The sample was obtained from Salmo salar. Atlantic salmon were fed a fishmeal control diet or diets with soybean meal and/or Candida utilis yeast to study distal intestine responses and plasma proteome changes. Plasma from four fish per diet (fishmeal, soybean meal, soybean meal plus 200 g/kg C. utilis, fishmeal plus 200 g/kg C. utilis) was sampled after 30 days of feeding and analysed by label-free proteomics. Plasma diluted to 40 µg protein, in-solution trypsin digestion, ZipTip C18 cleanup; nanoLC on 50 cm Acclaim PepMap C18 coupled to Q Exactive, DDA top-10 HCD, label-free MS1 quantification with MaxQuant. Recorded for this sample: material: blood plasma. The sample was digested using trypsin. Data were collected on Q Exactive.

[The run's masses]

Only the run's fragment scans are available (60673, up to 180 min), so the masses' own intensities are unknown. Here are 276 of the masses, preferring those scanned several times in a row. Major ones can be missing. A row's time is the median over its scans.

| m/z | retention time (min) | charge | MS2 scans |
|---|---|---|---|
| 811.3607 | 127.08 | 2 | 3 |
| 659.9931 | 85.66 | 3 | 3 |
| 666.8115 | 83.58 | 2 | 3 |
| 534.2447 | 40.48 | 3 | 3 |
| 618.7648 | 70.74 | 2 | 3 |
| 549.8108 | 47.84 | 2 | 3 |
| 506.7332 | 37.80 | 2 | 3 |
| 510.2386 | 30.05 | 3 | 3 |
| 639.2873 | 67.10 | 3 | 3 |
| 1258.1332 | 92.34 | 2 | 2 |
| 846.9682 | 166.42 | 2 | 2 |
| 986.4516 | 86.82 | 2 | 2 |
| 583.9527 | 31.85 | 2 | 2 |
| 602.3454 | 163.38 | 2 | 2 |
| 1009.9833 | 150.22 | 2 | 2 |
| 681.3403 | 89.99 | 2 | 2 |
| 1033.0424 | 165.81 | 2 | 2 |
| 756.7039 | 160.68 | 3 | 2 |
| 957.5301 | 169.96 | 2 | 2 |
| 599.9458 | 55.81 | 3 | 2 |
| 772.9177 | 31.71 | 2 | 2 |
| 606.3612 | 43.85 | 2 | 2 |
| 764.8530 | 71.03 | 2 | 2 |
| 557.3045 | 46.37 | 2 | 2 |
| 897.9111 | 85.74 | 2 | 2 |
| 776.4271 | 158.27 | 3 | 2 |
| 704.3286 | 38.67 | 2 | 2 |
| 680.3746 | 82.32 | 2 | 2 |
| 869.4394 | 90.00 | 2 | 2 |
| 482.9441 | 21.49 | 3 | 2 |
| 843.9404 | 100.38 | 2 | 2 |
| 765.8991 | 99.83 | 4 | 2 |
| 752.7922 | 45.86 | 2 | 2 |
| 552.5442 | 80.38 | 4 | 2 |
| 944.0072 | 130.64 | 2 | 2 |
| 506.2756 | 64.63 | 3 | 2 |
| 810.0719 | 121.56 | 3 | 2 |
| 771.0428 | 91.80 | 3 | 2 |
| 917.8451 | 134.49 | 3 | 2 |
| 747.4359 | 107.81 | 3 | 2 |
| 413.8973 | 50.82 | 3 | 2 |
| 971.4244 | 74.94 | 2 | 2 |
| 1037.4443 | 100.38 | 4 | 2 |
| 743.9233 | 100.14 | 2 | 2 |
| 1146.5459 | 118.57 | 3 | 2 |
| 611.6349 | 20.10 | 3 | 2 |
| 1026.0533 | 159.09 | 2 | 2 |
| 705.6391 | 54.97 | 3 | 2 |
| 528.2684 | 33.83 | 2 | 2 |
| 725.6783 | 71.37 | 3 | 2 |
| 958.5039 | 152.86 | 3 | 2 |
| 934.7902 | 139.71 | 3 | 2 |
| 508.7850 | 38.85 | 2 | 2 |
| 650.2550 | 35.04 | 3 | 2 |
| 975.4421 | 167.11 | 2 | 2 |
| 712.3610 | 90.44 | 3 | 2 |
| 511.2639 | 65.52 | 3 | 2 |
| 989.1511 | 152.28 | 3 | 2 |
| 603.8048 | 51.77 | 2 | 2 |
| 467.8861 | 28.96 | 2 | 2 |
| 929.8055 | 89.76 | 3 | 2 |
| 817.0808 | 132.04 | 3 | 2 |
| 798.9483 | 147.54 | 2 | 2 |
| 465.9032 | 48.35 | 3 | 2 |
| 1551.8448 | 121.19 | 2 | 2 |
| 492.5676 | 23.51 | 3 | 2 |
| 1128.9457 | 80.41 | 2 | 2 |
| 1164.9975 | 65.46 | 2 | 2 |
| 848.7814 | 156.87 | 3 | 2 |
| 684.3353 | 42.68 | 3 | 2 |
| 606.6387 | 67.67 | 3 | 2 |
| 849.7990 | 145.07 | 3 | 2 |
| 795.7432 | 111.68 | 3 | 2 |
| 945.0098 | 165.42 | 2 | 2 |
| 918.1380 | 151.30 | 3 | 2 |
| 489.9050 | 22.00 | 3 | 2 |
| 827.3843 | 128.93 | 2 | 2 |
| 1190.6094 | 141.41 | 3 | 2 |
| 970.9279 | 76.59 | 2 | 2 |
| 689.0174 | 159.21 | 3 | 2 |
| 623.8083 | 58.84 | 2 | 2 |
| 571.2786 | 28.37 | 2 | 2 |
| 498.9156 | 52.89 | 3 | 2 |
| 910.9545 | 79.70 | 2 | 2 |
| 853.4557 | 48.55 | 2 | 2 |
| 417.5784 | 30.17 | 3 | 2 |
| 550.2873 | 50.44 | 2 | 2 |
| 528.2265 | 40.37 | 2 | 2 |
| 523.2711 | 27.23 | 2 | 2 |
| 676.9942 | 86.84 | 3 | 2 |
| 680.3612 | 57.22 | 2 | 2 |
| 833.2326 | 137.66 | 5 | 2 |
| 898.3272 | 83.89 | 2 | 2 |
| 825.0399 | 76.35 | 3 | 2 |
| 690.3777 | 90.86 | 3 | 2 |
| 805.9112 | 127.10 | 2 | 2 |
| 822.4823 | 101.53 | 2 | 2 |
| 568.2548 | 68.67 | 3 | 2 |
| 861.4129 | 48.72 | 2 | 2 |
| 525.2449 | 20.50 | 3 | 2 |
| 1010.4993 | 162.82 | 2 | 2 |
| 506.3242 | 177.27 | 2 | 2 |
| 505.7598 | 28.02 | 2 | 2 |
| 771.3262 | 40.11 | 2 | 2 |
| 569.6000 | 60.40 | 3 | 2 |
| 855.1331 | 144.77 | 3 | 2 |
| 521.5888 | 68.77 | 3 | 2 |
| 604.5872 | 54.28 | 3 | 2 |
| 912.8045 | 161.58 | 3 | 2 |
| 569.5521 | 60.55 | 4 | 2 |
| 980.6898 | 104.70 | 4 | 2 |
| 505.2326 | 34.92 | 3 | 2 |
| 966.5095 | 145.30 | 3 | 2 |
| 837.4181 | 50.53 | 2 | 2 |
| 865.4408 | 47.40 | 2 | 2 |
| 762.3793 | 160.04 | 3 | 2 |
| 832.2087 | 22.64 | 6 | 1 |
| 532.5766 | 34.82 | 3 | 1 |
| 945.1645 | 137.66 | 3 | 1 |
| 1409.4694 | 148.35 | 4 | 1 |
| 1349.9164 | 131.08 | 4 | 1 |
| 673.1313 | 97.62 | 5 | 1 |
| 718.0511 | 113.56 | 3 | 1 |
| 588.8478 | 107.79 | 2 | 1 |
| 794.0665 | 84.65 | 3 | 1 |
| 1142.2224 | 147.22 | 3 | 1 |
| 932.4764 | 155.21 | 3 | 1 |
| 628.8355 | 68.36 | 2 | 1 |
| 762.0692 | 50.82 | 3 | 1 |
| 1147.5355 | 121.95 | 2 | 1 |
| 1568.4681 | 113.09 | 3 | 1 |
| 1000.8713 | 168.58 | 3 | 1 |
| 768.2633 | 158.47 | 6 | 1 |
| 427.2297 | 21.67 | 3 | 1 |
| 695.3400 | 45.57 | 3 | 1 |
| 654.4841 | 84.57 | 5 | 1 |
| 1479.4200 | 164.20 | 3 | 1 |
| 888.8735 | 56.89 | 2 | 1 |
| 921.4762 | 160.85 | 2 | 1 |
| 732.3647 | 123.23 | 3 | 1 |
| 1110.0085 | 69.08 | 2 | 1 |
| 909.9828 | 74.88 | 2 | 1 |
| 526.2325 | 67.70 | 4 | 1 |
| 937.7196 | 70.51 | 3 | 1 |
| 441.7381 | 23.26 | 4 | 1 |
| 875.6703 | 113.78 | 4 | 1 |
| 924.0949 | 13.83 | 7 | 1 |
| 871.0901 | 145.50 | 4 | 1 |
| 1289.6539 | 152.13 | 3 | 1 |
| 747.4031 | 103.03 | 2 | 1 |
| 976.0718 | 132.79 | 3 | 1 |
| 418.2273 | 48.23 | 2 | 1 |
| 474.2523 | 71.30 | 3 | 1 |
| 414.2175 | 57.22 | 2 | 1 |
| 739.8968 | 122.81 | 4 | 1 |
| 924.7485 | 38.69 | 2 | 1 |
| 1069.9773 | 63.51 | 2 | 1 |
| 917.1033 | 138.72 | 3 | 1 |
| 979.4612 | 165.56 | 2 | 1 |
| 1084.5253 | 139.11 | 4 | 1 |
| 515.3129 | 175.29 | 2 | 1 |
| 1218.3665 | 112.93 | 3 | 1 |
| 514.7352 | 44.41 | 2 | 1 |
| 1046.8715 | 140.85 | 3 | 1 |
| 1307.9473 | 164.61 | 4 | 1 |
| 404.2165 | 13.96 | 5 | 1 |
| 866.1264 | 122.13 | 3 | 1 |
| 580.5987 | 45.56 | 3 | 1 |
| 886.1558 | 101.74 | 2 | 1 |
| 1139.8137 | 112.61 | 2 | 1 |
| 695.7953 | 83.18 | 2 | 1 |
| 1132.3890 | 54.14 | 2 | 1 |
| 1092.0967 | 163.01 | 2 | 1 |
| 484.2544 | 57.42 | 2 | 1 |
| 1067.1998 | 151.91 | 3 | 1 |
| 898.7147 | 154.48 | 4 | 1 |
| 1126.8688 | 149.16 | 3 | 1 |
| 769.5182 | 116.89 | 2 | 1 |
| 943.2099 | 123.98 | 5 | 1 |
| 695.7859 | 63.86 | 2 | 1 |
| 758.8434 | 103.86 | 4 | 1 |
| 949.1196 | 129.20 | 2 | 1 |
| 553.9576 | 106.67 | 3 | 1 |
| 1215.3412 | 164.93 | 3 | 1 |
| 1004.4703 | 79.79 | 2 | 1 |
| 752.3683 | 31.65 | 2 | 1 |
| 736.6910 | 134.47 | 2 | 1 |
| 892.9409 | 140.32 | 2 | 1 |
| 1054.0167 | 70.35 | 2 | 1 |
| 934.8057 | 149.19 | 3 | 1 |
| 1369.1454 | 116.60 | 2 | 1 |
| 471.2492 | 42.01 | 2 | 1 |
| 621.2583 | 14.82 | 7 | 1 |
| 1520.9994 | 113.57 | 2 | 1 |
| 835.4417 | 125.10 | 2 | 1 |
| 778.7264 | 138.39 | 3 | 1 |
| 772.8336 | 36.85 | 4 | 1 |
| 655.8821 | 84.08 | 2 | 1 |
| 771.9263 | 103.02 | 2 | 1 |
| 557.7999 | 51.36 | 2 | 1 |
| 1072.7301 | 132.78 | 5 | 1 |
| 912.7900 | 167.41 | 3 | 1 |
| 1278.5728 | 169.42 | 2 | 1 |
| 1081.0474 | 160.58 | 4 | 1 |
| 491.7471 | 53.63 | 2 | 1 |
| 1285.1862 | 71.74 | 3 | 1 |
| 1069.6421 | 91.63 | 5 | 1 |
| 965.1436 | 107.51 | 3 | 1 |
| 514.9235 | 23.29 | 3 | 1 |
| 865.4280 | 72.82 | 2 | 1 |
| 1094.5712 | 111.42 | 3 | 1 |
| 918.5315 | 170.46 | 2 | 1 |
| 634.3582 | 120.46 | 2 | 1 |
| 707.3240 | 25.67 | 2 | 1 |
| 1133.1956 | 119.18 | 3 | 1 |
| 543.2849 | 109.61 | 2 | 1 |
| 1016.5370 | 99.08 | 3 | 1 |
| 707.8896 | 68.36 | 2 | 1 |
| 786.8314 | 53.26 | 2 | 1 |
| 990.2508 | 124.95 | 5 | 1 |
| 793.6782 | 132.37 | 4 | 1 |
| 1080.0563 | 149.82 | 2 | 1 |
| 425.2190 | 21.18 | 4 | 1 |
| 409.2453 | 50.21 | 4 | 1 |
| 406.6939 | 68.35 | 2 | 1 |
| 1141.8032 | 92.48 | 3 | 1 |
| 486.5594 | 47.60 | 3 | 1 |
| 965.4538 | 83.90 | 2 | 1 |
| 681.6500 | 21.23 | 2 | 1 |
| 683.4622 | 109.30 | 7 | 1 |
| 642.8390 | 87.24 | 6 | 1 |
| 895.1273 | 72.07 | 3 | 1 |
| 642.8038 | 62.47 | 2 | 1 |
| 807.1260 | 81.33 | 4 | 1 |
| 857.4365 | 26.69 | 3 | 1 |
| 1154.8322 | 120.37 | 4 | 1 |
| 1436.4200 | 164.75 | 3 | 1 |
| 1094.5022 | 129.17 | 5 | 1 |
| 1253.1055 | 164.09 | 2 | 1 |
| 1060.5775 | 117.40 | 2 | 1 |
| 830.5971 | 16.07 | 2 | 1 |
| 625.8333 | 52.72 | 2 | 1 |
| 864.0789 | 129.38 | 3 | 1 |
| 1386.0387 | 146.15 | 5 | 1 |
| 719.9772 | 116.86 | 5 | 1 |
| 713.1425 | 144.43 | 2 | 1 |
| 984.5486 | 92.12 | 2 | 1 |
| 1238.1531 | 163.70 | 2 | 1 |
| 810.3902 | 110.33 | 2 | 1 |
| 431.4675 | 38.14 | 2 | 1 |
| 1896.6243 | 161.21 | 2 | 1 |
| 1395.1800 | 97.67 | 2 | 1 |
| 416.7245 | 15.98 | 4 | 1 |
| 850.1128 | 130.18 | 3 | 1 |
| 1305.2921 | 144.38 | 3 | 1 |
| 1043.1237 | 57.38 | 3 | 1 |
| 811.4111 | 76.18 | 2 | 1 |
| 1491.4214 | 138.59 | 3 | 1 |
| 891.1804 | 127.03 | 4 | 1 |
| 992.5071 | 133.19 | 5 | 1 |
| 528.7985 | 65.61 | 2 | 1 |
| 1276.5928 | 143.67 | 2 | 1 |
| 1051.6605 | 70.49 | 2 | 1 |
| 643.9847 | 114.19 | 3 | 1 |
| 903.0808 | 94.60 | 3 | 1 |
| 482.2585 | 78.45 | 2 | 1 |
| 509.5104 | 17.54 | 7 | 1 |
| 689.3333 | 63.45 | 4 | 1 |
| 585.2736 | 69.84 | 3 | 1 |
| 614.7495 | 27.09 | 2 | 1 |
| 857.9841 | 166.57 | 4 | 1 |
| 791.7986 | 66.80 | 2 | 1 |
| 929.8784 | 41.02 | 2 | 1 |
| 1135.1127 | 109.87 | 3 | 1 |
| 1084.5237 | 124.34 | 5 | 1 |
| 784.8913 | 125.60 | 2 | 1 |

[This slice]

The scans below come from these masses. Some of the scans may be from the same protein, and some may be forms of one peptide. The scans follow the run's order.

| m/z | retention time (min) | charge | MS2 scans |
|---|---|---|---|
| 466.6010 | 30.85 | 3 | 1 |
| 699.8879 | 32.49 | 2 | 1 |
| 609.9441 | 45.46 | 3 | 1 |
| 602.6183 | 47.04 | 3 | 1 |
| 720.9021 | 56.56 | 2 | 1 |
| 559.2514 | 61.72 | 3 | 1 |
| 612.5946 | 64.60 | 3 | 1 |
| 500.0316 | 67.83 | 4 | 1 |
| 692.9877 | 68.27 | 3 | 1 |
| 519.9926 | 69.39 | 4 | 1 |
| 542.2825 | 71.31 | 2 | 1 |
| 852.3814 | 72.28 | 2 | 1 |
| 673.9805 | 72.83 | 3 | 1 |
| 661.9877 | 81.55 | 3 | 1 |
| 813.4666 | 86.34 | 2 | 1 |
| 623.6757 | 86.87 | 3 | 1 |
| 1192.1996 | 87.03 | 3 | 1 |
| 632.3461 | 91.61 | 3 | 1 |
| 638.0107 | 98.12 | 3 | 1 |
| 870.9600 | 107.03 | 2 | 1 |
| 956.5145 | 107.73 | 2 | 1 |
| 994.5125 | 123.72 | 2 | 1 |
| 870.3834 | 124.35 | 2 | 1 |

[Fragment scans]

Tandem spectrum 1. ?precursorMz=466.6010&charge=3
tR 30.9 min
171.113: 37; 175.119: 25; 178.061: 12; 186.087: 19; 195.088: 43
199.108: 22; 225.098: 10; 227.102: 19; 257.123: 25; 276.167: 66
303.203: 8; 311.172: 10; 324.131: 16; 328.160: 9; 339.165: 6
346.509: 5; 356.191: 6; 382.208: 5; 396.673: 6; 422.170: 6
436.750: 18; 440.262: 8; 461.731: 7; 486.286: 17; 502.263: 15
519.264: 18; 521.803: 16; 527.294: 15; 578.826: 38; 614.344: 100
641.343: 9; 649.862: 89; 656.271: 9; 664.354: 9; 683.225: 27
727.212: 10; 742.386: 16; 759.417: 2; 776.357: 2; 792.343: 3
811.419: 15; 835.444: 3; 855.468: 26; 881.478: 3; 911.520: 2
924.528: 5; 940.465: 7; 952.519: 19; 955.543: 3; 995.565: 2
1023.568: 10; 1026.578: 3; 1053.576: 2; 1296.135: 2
Candidate sequences:
- VAANAVITRPETR 0.99
Protein: a variant or close relative of Serotransferrin-1 (tf1, P80426)
Peak identities:
175.119	y1
276.167	y2
502.263	y4
759.417	y6
436.750	y7^2
486.286	y8^2
521.803	y9^2
578.826	y10^2
614.344	y11^2
649.862	y12^2
171.113	b2
356.191	b4
641.343	y5-NH3
742.386	y6-NH3
855.468	y7-NH3
339.165	b4-NH3
186.087	internal AN
199.108	internal PE-CO
227.102	internal PE
257.123	internal AAN
328.160	internal AANA

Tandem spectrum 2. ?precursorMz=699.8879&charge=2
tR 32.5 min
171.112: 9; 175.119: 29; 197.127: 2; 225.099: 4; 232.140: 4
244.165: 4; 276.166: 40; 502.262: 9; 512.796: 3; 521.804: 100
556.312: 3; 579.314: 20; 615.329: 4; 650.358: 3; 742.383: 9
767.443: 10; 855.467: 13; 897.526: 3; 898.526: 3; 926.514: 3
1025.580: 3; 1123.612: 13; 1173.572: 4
Against scan 1, this peptide measures about 0.98 Da heavier. Recurring here: scan 1's b2, y1, y2, y4 and y9^2. Moved by the same mass, divided by the ion's charge: that scan's y10^2 to 579.314, y12^2 to 650.358.
Candidate sequences:
- VAAN[Deamidated]AVITRPETR 0.99
Protein: a variant or close relative of Serotransferrin-1 (tf1, P80426)
Peak identities:
175.119	y1
276.166	y2
502.262	y4
521.804	y9^2
579.314	y10^2
650.358	y12^2
171.112	b2
1123.612	b11
742.383	y6-NH3
855.467	y7-NH3
1025.580	y9-NH3
512.796	y9-H2O^2

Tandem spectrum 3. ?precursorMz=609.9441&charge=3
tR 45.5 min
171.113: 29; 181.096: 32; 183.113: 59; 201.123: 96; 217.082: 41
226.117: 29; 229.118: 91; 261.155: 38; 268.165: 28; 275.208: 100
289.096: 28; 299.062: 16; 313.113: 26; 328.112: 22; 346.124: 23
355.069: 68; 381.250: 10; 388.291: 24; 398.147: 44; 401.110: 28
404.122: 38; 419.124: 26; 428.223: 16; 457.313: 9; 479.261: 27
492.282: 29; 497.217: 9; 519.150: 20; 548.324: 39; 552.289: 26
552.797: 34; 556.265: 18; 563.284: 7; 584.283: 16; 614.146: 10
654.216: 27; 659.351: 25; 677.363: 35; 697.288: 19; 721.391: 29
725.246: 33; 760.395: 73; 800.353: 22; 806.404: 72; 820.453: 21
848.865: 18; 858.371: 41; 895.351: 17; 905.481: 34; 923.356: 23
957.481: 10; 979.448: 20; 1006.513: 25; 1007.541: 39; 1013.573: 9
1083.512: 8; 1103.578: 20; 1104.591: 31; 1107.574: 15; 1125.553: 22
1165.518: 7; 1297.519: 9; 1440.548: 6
Candidate sequences:
- IDC[Carbamidomethyl]QDAPTVEEC[Carbamidomethyl]IKK, carrying a sodium ion in place of a proton (+21.982 Da) at an undetermined site 0.90
Protein: a variant or close relative of Serotransferrin-1 (tf1, P80426)
Peak identities:
275.208	y2
388.291	y3
548.324	y4
677.363	y5
806.404	y6
905.481	y7
1006.513	y8
1103.578	y9
552.289	y9^2
800.353	y13^2
229.118	b2
654.216	b5
725.246	b6
923.356	b8
1440.548	b12
659.351	y5-H2O
848.865	y14-H2O^2
201.123	a2
895.351	a8
401.110	internal EEC[Carbamidomethyl]-H2O
404.122	internal DC[Carbamidomethyl]Q
419.124	internal EEC[Carbamidomethyl]

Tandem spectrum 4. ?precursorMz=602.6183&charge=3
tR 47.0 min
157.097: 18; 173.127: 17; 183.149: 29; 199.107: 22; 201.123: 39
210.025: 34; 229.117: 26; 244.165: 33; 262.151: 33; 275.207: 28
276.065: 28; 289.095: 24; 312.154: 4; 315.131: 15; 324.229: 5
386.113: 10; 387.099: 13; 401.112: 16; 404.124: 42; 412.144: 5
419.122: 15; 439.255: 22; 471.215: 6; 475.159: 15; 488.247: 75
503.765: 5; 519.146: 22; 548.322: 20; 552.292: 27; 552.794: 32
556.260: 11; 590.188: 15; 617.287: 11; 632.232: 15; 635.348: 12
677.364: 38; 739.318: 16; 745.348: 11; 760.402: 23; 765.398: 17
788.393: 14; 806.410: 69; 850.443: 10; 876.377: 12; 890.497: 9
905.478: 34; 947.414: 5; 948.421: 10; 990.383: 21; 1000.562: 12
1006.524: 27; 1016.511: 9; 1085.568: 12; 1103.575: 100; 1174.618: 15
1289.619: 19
Compared with scan 3, this peptide measures about 21.98 Da lighter. Shared peaks include scan 3's y2, y4, y5, y6, y7, y8, y9 and y9^2. Shifted by that mass: scan 3's b5 to 632.232.
Candidate sequences:
- IDC[Carbamidomethyl]QDAPTVEEC[Carbamidomethyl]IKK 0.99
Protein: a variant or close relative of Serotransferrin-1 (tf1, P80426)
Peak identities:
275.207	y2
548.322	y4
677.364	y5
806.410	y6
905.478	y7
1006.524	y8
503.765	y8^2
1103.575	y9
552.292	y9^2
1174.618	y10
229.117	b2
632.232	b5
788.393	y6-H2O
1085.568	y9-H2O
201.123	a2
315.131	internal QDA
401.112	internal EEC[Carbamidomethyl]-H2O
404.124	internal DC[Carbamidomethyl]Q
419.122	internal EEC[Carbamidomethyl]
475.159	internal C[Carbamidomethyl]QDA
556.260	internal PTVEE
552.794	y9^2+i

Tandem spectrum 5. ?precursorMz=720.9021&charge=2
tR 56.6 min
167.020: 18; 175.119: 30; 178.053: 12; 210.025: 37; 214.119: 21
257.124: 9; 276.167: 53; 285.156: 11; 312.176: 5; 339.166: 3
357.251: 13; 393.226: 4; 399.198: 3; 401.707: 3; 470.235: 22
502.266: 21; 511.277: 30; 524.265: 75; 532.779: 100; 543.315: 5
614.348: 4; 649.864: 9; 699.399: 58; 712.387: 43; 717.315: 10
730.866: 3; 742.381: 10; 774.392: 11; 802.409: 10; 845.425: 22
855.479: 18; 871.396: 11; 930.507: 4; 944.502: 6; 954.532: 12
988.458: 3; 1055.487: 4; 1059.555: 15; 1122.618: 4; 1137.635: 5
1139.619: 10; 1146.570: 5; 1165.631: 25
Relative to scan 1, this peptide measures about 43.01 Da heavier. Recurring here: that scan's y1, y2, y4, y11^2 and y12^2. Moved by the same mass: that scan's b2 to 214.119, b4 to 399.198.
Candidate sequences:
- [Carbamyl]-VAANAVITRPETR 0.90
Protein: a variant or close relative of Serotransferrin-1 (tf1, P80426)
Peak identities:
175.119	y1
276.167	y2
502.266	y4
614.348	y11^2
649.864	y12^2
214.119	b2
285.156	b3
399.198	b4
470.235	b5
1165.631	b11
742.381	y6-NH3
855.479	y7-NH3
954.532	y8-NH3
1139.619	y10-NH3
1137.635	a11
712.387	p-NH3^2
257.124	internal AAN

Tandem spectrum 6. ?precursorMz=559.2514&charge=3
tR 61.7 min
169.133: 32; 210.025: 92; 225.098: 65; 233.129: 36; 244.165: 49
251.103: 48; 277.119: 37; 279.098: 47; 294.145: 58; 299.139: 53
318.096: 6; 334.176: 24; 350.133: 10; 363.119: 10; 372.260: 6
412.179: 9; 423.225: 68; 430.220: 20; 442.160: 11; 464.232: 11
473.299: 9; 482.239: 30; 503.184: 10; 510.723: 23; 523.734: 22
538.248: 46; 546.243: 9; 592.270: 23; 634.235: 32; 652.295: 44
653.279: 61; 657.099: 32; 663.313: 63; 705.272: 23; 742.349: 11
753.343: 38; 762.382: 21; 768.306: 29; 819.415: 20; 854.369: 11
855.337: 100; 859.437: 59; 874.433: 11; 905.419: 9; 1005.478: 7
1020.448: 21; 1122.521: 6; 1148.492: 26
Candidate sequences:
- SHKEPYYDYAGAFQ 0.90
Protein: Serotransferrin-1 (tf1, P80426) (or a close relative)
Peak identities:
294.145	y2
225.098	b2
482.239	b4
742.349	b6
905.419	b7
1020.448	b8
510.723	b8^2
277.119	y2-NH3
464.232	b4-H2O

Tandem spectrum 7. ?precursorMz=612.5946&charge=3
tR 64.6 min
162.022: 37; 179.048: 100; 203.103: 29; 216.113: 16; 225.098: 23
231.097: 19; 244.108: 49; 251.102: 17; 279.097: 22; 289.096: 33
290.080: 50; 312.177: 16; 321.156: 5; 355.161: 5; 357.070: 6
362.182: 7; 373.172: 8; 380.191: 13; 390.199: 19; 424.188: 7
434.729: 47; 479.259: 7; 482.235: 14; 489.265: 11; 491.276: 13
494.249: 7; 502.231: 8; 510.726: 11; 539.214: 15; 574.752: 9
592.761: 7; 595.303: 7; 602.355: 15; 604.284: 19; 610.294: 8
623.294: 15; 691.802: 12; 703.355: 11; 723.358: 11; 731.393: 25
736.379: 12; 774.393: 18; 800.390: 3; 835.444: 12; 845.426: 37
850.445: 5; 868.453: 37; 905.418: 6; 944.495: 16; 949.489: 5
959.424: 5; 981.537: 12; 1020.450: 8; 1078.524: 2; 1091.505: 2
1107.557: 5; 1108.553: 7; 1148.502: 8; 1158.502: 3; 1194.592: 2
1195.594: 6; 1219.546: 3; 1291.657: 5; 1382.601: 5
Compared with scan 6, the neutral mass is about 160.03 Da heavier. Shared peaks include scan 6's b2, b4, b7, b8 and b8^2.
Candidate sequences:
- SHKEPYYDYAGAFQC[Carbamidomethyl] 0.90
Protein: Serotransferrin-1 (tf1, P80426) (or a close relative)
Peak identities:
179.048	y1
225.098	b2
482.235	b4
905.418	b7
1020.450	b8
510.726	b8^2
1382.601	b12
691.802	b12^2
289.096	y2-H2O
290.080	y2-NH3
424.188	internal PYY
539.214	internal PYYD

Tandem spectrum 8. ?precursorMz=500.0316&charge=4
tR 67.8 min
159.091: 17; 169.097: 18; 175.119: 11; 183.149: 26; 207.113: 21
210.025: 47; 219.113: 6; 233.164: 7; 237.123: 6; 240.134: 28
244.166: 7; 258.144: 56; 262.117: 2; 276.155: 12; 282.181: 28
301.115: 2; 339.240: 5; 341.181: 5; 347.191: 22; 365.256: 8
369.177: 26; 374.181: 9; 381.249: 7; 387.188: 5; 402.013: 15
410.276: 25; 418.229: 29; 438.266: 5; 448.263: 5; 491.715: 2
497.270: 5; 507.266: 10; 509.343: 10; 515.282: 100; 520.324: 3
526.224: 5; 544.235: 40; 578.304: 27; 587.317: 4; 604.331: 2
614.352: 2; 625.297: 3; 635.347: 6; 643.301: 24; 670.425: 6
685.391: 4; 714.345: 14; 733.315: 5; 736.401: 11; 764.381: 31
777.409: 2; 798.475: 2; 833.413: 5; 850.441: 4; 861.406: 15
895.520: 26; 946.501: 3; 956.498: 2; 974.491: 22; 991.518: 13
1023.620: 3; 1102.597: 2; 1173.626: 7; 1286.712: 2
Candidate sequences:
- KDGAGDVAFIKPLAVPAAEK 0.99
Protein: Serotransferrin-1 (tf1, P80426) (or a close relative)
Peak identities:
276.155	y2
347.191	y3
418.229	y4
515.282	y5
258.144	y5^2
614.352	y6
685.391	y7
798.475	y8
895.520	y9
448.263	y9^2
1023.620	y10
544.235	b6
643.301	b7
714.345	b8
861.406	b9
974.491	b10
1102.597	b11
497.270	y5-H2O
526.224	b6-H2O
625.297	b7-H2O
956.498	b10-H2O
833.413	a9
946.501	a10
169.097	internal PA
219.113	internal AF
240.134	internal PAA
282.181	internal PLA
301.115	internal DGAG
339.240	internal IKP
369.177	internal PAAE
381.249	internal PLAV
410.276	internal KPLA

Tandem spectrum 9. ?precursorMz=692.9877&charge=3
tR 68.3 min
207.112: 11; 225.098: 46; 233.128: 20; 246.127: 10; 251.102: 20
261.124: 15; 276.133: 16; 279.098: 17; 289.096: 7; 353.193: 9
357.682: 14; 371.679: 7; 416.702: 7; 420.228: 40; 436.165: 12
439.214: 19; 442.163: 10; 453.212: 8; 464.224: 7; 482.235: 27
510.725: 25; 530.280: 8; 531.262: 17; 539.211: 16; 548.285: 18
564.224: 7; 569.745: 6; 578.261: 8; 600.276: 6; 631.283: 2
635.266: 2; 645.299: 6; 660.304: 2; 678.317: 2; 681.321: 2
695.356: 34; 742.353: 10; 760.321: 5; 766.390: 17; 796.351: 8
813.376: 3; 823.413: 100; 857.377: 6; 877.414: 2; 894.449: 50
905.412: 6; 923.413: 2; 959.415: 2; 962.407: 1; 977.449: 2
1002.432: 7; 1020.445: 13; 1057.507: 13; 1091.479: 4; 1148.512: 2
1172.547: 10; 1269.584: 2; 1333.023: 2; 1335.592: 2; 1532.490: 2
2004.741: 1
Against scan 7, the neutral mass is about 241.18 Da heavier. Shared peaks include that scan's b2, b4, b7, b8 and b8^2. Shifted by that mass: that scan's y1 to 420.228 (y3 here).
Candidate sequences:
- SHKEPYYDYAGAFQC[Carbamidomethyl]LK 0.99
Protein: Serotransferrin-1 (tf1, P80426) (or a close relative)
Peak identities:
420.228	y3
548.285	y4
695.356	y5
766.390	y6
823.413	y7
894.449	y8
1057.507	y9
1172.547	y10
1335.592	y11
225.098	b2
353.193	b3
482.235	b4
742.353	b6
371.679	b6^2
905.412	b7
453.212	b7^2
1020.445	b8
510.725	b8^2
531.262	y4-NH3
877.414	y8-NH3
439.214	y8-NH3^2
578.261	y10-NH3^2
464.224	b4-H2O
1002.432	b8-H2O
233.128	internal PY-CO
251.102	internal YD-CO
261.124	internal PY
276.133	internal FQ
279.098	internal YD
289.096	internal QC[Carbamidomethyl]
436.165	internal FQC[Carbamidomethyl]
442.163	internal YYD
539.211	internal PYYD

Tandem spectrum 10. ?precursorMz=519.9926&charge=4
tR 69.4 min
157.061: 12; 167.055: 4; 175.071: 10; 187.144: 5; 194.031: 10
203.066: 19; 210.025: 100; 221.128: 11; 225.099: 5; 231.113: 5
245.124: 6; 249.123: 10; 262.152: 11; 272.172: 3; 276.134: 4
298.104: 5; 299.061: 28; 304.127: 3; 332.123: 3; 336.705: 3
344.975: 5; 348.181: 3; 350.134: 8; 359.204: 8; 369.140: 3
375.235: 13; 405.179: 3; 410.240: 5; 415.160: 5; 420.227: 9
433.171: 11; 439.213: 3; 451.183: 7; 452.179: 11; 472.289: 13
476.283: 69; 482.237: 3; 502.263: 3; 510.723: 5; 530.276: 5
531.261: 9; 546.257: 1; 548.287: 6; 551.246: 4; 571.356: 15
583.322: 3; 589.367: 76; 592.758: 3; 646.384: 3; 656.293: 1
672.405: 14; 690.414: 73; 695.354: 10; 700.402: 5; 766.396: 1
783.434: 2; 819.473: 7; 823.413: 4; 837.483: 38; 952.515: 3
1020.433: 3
The same neutral mass as scan 9, in a different charge state. Shared peaks include that scan's b4, b8, b8^2, y3, y4, y5, y6 and y7.
Candidate sequences:
- SHKEPYYDYAGAFQC[Carbamidomethyl]LK 0.90
Protein: Serotransferrin-1 (tf1, P80426) (or a close relative)
Peak identities:
420.227	y3
548.287	y4
695.354	y5
348.181	y5^2
766.396	y6
823.413	y7
225.099	b2
482.237	b4
1020.433	b8
510.723	b8^2
656.293	b11^2
530.276	y4-H2O
531.261	y4-NH3
439.213	y8-NH3^2

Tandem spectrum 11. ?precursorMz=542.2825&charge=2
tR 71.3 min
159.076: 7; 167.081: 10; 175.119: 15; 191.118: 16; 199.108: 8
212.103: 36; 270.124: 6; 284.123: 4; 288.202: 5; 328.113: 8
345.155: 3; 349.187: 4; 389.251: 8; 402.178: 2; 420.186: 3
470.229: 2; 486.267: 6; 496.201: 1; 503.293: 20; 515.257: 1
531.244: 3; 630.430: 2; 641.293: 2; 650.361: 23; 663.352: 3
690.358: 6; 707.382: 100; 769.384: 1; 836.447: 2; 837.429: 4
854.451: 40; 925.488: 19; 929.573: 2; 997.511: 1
Candidate sequences:
- GTAFGFNTLR 0.99
Protein: a variant or close relative of Serotransferrin-1 (tf1, P80426)
Peak identities:
175.119	y1
288.202	y2
389.251	y3
503.293	y4
650.361	y5
707.382	y6
854.451	y7
925.488	y8
159.076	b2
486.267	y4-NH3
690.358	y6-NH3
836.447	y7-H2O
837.429	y7-NH3
212.103	b3-H2O
420.186	internal GFNT

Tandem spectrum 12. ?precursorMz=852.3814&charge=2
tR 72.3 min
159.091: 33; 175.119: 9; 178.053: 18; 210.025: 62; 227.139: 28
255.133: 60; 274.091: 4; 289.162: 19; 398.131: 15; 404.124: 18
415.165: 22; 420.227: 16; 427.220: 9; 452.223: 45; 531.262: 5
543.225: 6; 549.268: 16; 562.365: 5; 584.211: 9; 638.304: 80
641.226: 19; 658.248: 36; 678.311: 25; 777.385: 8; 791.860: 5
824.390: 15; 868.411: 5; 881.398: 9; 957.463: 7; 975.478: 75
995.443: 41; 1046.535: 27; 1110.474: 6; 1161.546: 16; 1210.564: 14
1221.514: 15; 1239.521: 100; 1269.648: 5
Candidate sequences:
- [Delta:H(2)C(2)]-IDC[Carbamidomethyl]QDAPTVEEC[Carbamidomethyl]IK 0.90
Protein: a variant or close relative of Serotransferrin-1 (tf1, P80426)
Peak identities:
420.227	y3
549.268	y4
678.311	y5
777.385	y6
975.478	y8
1161.546	y10
255.133	b2
415.165	b3
543.225	b4
658.248	b5
531.262	y4-H2O
957.463	y8-H2O
641.226	b5-NH3
227.139	a2
404.124	internal DC[Carbamidomethyl]Q
427.220	internal PTVE

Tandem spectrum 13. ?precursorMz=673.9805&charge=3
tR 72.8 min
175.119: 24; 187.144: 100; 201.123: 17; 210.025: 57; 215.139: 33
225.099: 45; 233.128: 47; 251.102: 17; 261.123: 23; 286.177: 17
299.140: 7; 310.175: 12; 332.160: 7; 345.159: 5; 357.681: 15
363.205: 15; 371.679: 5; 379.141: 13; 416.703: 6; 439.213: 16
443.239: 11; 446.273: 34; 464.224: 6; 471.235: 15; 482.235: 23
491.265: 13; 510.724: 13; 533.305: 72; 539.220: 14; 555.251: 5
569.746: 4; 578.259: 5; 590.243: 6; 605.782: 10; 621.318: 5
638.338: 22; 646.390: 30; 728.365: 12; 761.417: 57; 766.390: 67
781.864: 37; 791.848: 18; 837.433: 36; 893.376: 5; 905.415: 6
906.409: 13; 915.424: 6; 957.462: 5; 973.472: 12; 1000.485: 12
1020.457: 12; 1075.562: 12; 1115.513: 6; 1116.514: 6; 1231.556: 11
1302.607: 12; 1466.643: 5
Against scan 9, this peptide measures about 57.02 Da lighter. The peaks in common include that scan's b2, b4, b6^2, b7 and b8^2. Shifted by that mass: scan 9's y3 to 363.205, y4 to 491.265, y5 to 638.338, y7 to 766.390, y8 to 837.433.
Candidate sequences:
- SHKEPYYDYAGAFQCLK 0.99
Protein: Serotransferrin-1 (tf1, P80426) (or a close relative)
Peak identities:
363.205	y3
491.265	y4
638.338	y5
766.390	y7
837.433	y8
1000.485	y9
1115.513	y10
225.099	b2
482.235	b4
371.679	b6^2
905.415	b7
510.724	b8^2
464.224	b4-H2O
345.159	internal QCL
379.141	internal FQC
1116.514	y10+i

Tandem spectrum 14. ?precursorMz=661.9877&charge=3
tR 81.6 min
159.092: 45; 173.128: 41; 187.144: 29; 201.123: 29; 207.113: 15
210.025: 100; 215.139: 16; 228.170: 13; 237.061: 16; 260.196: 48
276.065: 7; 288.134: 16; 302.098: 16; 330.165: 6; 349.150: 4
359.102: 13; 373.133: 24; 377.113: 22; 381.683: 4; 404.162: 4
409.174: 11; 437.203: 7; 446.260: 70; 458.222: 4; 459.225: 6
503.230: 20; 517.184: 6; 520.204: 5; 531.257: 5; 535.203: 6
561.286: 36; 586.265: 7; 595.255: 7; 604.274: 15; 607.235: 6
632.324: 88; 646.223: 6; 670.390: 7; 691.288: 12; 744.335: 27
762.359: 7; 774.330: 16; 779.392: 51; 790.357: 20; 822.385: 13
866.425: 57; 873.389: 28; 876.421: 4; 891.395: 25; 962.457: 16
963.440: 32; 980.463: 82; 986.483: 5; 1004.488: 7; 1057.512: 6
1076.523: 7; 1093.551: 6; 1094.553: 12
Candidate sequences:
- VKC[Carbamidomethyl]DTWTINSFADGEIK 0.99
Protein: a variant or close relative of Serotransferrin-1 (tf1, P80426)
Peak identities:
260.196	y2
446.260	y4
561.286	y5
632.324	y6
779.392	y7
866.425	y8
980.463	y9
1093.551	y10
228.170	b2
503.230	b4
604.274	b5
790.357	b6
891.395	b7
1004.488	b8
762.359	y7-NH3
381.683	y7-NH3^2
962.457	y9-H2O
963.440	y9-NH3
1076.523	y10-NH3
586.265	b5-H2O
873.389	b7-H2O
437.203	b7-H2O^2
986.483	b8-H2O
187.144	internal TI-CO
215.139	internal TI
276.065	internal C[Carbamidomethyl]D
288.134	internal TW
302.098	internal DGE
349.150	internal NSF
359.102	internal C[Carbamidomethyl]DT-H2O
373.133	internal ADGE
377.113	internal C[Carbamidomethyl]DT
404.162	internal KC[Carbamidomethyl]D
159.092	Imm-W
Probable second peptide in the scan: SLEAVNIWM[Oxidation]DK (2+, m/z 661.33): b2 201.123, b3 330.165, y3 409.174, y4 595.255, y6 822.385

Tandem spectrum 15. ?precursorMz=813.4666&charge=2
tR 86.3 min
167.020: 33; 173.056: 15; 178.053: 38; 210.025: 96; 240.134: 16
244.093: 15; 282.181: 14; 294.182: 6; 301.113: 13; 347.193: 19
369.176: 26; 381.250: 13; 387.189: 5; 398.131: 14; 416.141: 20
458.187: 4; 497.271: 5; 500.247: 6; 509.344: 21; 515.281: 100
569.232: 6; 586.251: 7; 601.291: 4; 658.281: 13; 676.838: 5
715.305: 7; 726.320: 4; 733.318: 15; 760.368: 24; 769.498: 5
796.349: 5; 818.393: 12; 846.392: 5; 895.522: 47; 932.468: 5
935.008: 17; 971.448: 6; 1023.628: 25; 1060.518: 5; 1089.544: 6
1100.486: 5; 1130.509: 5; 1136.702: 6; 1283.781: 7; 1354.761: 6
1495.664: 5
Compared with scan 8, this peptide measures about 371.18 Da lighter. Shared peaks include scan 8's y3, y5, y9 and y10. Shifted by that mass: that scan's b6 to 173.056 (b2 here).
Candidate sequences:
- GDVAFIKPLAVPAAEK 0.90
Protein: Serotransferrin-1 (tf1, P80426) (or a close relative)
Peak identities:
347.193	y3
515.281	y5
895.522	y9
1023.628	y10
1136.702	y11
1283.781	y12
173.056	b2
497.271	y5-H2O
240.134	internal PAA
282.181	internal PLA
369.176	internal PAAE
381.250	internal PLAV

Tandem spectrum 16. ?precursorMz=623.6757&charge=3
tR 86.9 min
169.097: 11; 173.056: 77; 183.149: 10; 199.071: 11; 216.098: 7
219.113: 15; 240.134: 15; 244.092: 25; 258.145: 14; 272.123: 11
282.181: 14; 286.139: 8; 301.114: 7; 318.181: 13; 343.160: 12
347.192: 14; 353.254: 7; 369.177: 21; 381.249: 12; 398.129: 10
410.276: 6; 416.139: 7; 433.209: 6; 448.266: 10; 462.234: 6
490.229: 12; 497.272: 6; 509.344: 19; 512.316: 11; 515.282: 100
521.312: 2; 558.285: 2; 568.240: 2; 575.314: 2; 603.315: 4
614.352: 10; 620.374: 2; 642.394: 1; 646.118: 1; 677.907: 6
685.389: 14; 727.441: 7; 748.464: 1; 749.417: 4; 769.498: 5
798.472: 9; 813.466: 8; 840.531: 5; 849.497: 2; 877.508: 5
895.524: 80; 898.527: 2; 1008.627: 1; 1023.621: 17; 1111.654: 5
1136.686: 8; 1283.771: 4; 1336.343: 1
Against scan 8, this peptide measures about 128.09 Da lighter. Recurring here: that scan's y5, y5^2, y6, y7, y8, y9, y9^2 and y10. Shifted by that mass: that scan's b6 to 416.139 (b5 here).
Candidate sequences:
- DGAGDVAFIKPLAVPAAEK 0.99
Protein: Serotransferrin-1 (tf1, P80426) (or a close relative)
Peak identities:
347.192	y3
515.282	y5
258.145	y5^2
614.352	y6
685.389	y7
798.472	y8
895.524	y9
448.266	y9^2
1023.621	y10
512.316	y10^2
1283.771	y12
642.394	y12^2
677.907	y13^2
727.441	y14^2
813.466	y16^2
173.056	b2
244.092	b3
301.114	b4
416.139	b5
497.272	y5-H2O
398.129	b5-H2O
568.240	b7-H2O
216.098	a3
169.097	internal PA
219.113	internal AF
240.134	internal PAA
272.123	internal GDV
282.181	internal PLA
286.139	internal DVA
318.181	internal VAF
343.160	internal AGDV
369.177	internal PAAE
381.249	internal PLAV
410.276	internal KPLA
433.209	internal DVAF

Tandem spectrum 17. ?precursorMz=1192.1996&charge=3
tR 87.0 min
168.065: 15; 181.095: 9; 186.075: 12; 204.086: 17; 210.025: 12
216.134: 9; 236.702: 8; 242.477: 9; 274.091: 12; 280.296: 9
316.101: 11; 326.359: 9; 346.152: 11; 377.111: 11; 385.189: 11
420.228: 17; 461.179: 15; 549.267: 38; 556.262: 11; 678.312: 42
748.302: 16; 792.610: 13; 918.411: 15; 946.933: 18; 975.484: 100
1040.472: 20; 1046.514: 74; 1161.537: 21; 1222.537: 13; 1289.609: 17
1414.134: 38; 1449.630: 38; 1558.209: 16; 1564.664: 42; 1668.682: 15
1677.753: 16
Compared with scan 12, the neutral mass is about 1870.83 Da heavier. Recurring here: that scan's y3, y4, y5, y8 and y10.
Candidate sequences:
- GKC[Carbamidomethyl]DTWTINSFADGESKIDC[Carbamidomethyl]QDAPTVEEC[Carbamidomethyl]IK 0.90
Protein: a variant or close relative of Serotransferrin-1 (tf1, P80426)
Peak identities:
420.228	y3
549.267	y4
678.312	y5
975.484	y8
1046.514	y9
1161.537	y10
1289.609	y11
1449.630	y12
1564.664	y13
1677.753	y14
946.933	y16^2
1414.134	y25^2
346.152	b3
461.179	b4
748.302	b6
216.134	internal SK
377.111	internal C[Carbamidomethyl]DT
556.262	internal PTVEE

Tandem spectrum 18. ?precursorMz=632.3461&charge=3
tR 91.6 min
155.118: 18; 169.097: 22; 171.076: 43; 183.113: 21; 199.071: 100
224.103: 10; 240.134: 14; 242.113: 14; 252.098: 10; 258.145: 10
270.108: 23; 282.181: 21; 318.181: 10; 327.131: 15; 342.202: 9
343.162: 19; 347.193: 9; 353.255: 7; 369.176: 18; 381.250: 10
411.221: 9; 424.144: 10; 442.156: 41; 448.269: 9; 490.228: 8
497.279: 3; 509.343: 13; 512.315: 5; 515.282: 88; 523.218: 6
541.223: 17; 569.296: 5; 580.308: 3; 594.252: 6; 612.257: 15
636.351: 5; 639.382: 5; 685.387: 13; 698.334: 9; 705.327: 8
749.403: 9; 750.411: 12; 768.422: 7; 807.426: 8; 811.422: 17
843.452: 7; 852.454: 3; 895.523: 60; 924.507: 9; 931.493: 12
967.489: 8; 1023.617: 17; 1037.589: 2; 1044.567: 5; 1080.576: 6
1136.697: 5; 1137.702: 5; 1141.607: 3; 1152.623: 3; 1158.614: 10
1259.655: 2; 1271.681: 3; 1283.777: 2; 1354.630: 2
Relative to scan 16, the neutral mass is about 26.01 Da heavier. Shared peaks include that scan's y5, y5^2, y7, y9, y9^2, y10, y10^2 and y12. Moved by the same mass: that scan's b2 to 199.071, b3 to 270.108, b4 to 327.131, b5 to 442.156.
Candidate sequences:
- [Delta:H(2)C(2)]-DGAGDVAFIKPLAVPAAEK 0.90
Protein: Serotransferrin-1 (tf1, P80426) (or a close relative)
Peak identities:
347.193	y3
515.282	y5
258.145	y5^2
685.387	y7
895.523	y9
448.269	y9^2
1023.617	y10
512.315	y10^2
1136.697	y11
1283.777	y12
199.071	b2
270.108	b3
327.131	b4
442.156	b5
541.223	b6
612.257	b7
497.279	y5-H2O
252.098	b3-H2O
424.144	b5-H2O
523.218	b6-H2O
594.252	b7-H2O
171.076	a2
242.113	a3
169.097	internal PA
240.134	internal PAA
282.181	internal PLA
318.181	internal VAF
343.162	internal AGDV
369.176	internal PAAE
381.250	internal PLAV
1137.702	y11+i

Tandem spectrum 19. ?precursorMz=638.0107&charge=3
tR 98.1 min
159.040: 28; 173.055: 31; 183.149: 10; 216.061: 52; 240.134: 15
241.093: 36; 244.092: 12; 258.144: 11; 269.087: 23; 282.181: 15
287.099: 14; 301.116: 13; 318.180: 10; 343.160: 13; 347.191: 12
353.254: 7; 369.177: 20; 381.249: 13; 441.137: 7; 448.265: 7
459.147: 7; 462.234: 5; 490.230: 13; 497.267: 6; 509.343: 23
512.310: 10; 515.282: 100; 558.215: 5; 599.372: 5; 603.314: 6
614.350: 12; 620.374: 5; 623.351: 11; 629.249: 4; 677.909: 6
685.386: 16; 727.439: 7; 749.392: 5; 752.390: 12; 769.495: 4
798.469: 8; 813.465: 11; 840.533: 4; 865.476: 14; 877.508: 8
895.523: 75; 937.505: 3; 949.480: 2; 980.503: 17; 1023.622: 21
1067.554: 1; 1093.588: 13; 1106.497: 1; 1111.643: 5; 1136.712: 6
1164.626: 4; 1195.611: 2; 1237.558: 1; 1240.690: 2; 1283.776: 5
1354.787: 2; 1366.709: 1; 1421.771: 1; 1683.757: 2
Against scan 16, the neutral mass is about 43.01 Da heavier. Shared peaks include scan 16's y9, y9^2, y10, y10^2, y12, y13^2, y14^2 and y16^2. Shifted by that mass: that scan's b2 to 216.061, b3 to 287.099, b5 to 459.147.
Candidate sequences:
- [Carbamyl]-DGAGDVAFIKPLAVPAAEK 0.80
- none of these 0.20
Protein: Serotransferrin-1 (tf1, P80426) (or a close relative), if the peptide is right
Peak identities:
347.191	y3
515.282	y5
258.144	y5^2
614.350	y6
685.386	y7
798.469	y8
895.523	y9
448.265	y9^2
1023.622	y10
512.310	y10^2
1136.712	y11
1283.776	y12
677.909	y13^2
727.439	y14^2
813.465	y16^2
159.040	b1
216.061	b2
287.099	b3
459.147	b5
558.215	b6
629.249	b7
497.267	y5-H2O
269.087	b3-H2O
441.137	b5-H2O
173.055	internal GD
240.134	internal PAA
244.092	internal AGD
282.181	internal PLA
301.116	internal GAGD
318.180	internal VAF
343.160	internal AGDV
369.177	internal PAAE
381.249	internal PLAV

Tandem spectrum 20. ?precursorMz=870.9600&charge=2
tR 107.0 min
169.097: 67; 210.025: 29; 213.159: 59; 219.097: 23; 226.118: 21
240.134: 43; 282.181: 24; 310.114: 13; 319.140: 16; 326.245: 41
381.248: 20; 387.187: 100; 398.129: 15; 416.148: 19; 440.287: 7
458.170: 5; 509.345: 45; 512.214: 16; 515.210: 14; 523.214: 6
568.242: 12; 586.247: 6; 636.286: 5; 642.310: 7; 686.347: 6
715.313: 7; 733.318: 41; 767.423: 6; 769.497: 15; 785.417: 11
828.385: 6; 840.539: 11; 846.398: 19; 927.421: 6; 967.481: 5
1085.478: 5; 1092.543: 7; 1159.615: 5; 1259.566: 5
Relative to scan 16, the neutral mass is about 128.10 Da lighter. Shifted by that mass: that scan's y3 to 219.097 (y2 here), y5 to 387.187 (y4 here), y9 to 767.423 (y8 here).
Candidate sequences:
- DGAGDVAFIKPLAVPAAE 0.90
Protein: Serotransferrin-1 (tf1, P80426) (or a close relative)
Peak identities:
219.097	y2
387.187	y4
767.423	y8
515.210	b6
586.247	b7
733.318	b8
846.398	b9
398.129	b5-H2O
568.242	b7-H2O
828.385	b9-H2O
240.134	internal PAA
282.181	internal PLA
381.248	internal PLAV

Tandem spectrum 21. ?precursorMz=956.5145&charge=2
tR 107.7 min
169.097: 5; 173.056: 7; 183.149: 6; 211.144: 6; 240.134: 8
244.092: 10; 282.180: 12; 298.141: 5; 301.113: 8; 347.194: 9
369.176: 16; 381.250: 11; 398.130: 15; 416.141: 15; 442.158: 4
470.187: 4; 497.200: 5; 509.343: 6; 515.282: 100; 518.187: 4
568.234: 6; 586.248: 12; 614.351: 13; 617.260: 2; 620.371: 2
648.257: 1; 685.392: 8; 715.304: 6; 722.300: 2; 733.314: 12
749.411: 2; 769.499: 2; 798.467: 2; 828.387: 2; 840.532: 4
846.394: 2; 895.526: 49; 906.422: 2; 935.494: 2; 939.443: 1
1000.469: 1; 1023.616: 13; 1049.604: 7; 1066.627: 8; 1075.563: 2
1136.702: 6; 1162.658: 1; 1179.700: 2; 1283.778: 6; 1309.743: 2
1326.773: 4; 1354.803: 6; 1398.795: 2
Relative to scan 16, the neutral mass is about 43.01 Da heavier. Recurring here: that scan's b4, b5, y3, y5, y6, y7, y8 and y9. Moved by the same mass: that scan's y10 to 1066.627, y12 to 1326.773.
Candidate sequences:
- DGAGDVAFIK[Carbamyl]PLAVPAAEK 0.90
Protein: Serotransferrin-1 (tf1, P80426) (or a close relative)
Peak identities:
347.194	y3
515.282	y5
614.351	y6
685.392	y7
798.467	y8
895.526	y9
1066.627	y10
1179.700	y11
1326.773	y12
173.056	b2
244.092	b3
301.113	b4
416.141	b5
586.248	b7
733.314	b8
846.394	b9
1049.604	y10-NH3
1309.743	y12-NH3
398.130	b5-H2O
497.200	b6-H2O
568.234	b7-H2O
715.304	b8-H2O
828.387	b9-H2O
1000.469	b10-NH3
169.097	internal PA
183.149	internal PL-CO
211.144	internal PL
240.134	internal PAA
282.180	internal PLA
369.176	internal PAAE
381.250	internal PLAV

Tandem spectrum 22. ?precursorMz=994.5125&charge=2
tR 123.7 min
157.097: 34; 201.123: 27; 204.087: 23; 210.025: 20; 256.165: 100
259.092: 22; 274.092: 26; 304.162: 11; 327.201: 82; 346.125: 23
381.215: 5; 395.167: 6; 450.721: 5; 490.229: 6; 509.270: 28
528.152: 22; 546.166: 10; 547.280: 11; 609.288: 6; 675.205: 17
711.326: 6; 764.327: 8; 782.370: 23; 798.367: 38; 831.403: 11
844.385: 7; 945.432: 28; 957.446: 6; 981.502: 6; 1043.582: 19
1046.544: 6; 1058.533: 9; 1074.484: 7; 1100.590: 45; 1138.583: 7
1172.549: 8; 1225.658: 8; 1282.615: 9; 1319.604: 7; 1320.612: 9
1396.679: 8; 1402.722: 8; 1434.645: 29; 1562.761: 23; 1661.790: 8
Candidate sequences:
- [Carbamyl]-LVAVKDFNLFSSDGYAAK 0.85
- none of these 0.15
Protein: Serotransferrin-1 (tf1, P80426) (or a close relative)
Peak identities:
509.270	y5
711.326	y7
798.367	y8
945.432	y9
1058.533	y10
1172.549	y11
1319.604	y12
1434.645	y13
1562.761	y14
1661.790	y15
831.403	y15^2
157.097	b1
256.165	b2
327.201	b3
1043.582	b9
201.123	y2-NH3
490.229	internal DFNL
1320.612	y12+i

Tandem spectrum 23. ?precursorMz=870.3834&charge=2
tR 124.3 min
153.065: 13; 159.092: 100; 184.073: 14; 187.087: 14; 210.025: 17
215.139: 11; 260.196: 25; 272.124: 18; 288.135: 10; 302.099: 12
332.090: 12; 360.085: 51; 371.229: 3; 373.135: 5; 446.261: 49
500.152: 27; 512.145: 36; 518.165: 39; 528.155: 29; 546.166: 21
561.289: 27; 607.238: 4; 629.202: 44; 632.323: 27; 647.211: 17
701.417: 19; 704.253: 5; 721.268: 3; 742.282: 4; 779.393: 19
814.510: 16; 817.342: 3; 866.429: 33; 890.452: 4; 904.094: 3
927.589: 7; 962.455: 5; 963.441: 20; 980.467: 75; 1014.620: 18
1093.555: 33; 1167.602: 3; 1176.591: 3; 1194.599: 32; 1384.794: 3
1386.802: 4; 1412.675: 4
Relative to scan 14, this peptide measures about 244.19 Da lighter. Shared peaks include scan 14's y2, y4, y5, y6, y7, y8, y9 and y10. Shifted by that mass: scan 14's b5 to 360.085 (b3 here), b6 to 546.166 (b4 here), b7 to 647.211 (b5 here).
Candidate sequences:
- C[Pyro-carbamidomethyl]DTWTINSFADGEIK 0.70
- none of these 0.30
Protein: a variant or close relative of Serotransferrin-1 (tf1, P80426), if the peptide is right
Peak identities:
260.196	y2
446.261	y4
561.289	y5
632.323	y6
779.393	y7
866.429	y8
980.467	y9
1093.555	y10
1194.599	y11
360.085	b3
546.166	b4
647.211	b5
371.229	y3-H2O
962.455	y9-H2O
963.441	y9-NH3
1176.591	y11-H2O
528.155	b4-H2O
629.202	b5-H2O
742.282	b6-H2O
332.090	a3
215.139	internal TI
288.135	internal TW
302.099	internal DGE
373.135	internal ADGE
159.092	Imm-W

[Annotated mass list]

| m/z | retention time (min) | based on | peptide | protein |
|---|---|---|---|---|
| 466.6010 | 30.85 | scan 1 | VAANAVITRPETR | a variant or close relative of tf1 |
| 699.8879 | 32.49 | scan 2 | VAAN[Deamidated]AVITRPETR | a variant or close relative of tf1 |
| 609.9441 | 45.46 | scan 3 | IDC[Carbamidomethyl]QDAPTVEEC[Carbamidomethyl]IKK, carrying a sodium ion in place of a proton (+21.982 Da) at an undetermined site | a variant or close relative of tf1 |
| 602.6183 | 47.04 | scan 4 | IDC[Carbamidomethyl]QDAPTVEEC[Carbamidomethyl]IKK | a variant or close relative of tf1 |
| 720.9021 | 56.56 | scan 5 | [Carbamyl]-VAANAVITRPETR | a variant or close relative of tf1 |
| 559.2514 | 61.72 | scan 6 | SHKEPYYDYAGAFQ | tf1 (or a close relative) |
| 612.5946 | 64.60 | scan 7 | SHKEPYYDYAGAFQC[Carbamidomethyl] | tf1 (or a close relative) |
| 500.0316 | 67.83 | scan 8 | KDGAGDVAFIKPLAVPAAEK | tf1 (or a close relative) |
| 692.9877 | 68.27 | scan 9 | SHKEPYYDYAGAFQC[Carbamidomethyl]LK | tf1 (or a close relative) |
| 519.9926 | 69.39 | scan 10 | SHKEPYYDYAGAFQC[Carbamidomethyl]LK | tf1 (or a close relative) |
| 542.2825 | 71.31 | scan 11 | GTAFGFNTLR | a variant or close relative of tf1 |
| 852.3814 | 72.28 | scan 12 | [Delta:H(2)C(2)]-IDC[Carbamidomethyl]QDAPTVEEC[Carbamidomethyl]IK | a variant or close relative of tf1 |
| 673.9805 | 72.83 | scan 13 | SHKEPYYDYAGAFQCLK | tf1 (or a close relative) |
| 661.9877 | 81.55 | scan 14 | VKC[Carbamidomethyl]DTWTINSFADGEIK | a variant or close relative of tf1 |
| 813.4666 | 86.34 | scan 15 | GDVAFIKPLAVPAAEK | tf1 (or a close relative) |
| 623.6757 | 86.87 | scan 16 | DGAGDVAFIKPLAVPAAEK | tf1 (or a close relative) |
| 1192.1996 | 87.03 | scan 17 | GKC[Carbamidomethyl]DTWTINSFADGESKIDC[Carbamidomethyl]QDAPTVEEC[Carbamidomethyl]IK | a variant or close relative of tf1 |
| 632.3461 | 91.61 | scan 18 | [Delta:H(2)C(2)]-DGAGDVAFIKPLAVPAAEK | tf1 (or a close relative) |
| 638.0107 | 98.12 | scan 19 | [Carbamyl]-DGAGDVAFIKPLAVPAAEK (uncertain) | tf1 (or a close relative), if the peptide is right |
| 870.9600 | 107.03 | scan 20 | DGAGDVAFIKPLAVPAAE | tf1 (or a close relative) |
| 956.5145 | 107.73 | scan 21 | DGAGDVAFIK[Carbamyl]PLAVPAAEK | tf1 (or a close relative) |
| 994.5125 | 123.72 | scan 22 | [Carbamyl]-LVAVKDFNLFSSDGYAAK | tf1 (or a close relative) |
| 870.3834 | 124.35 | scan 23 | C[Pyro-carbamidomethyl]DTWTINSFADGEIK (uncertain) | a variant or close relative of tf1, if the peptide is right |

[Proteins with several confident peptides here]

- Scans 1, 2, 3, 4, 5, 6, 7, 8, 9, 10, 11, 12, 13, 14, 15, 16, 17, 18, 20, 21 and 22: 14 peptides of Serotransferrin-1 (tf1, P80426) or of its close relatives. Scans 19 and 23 may belong here too.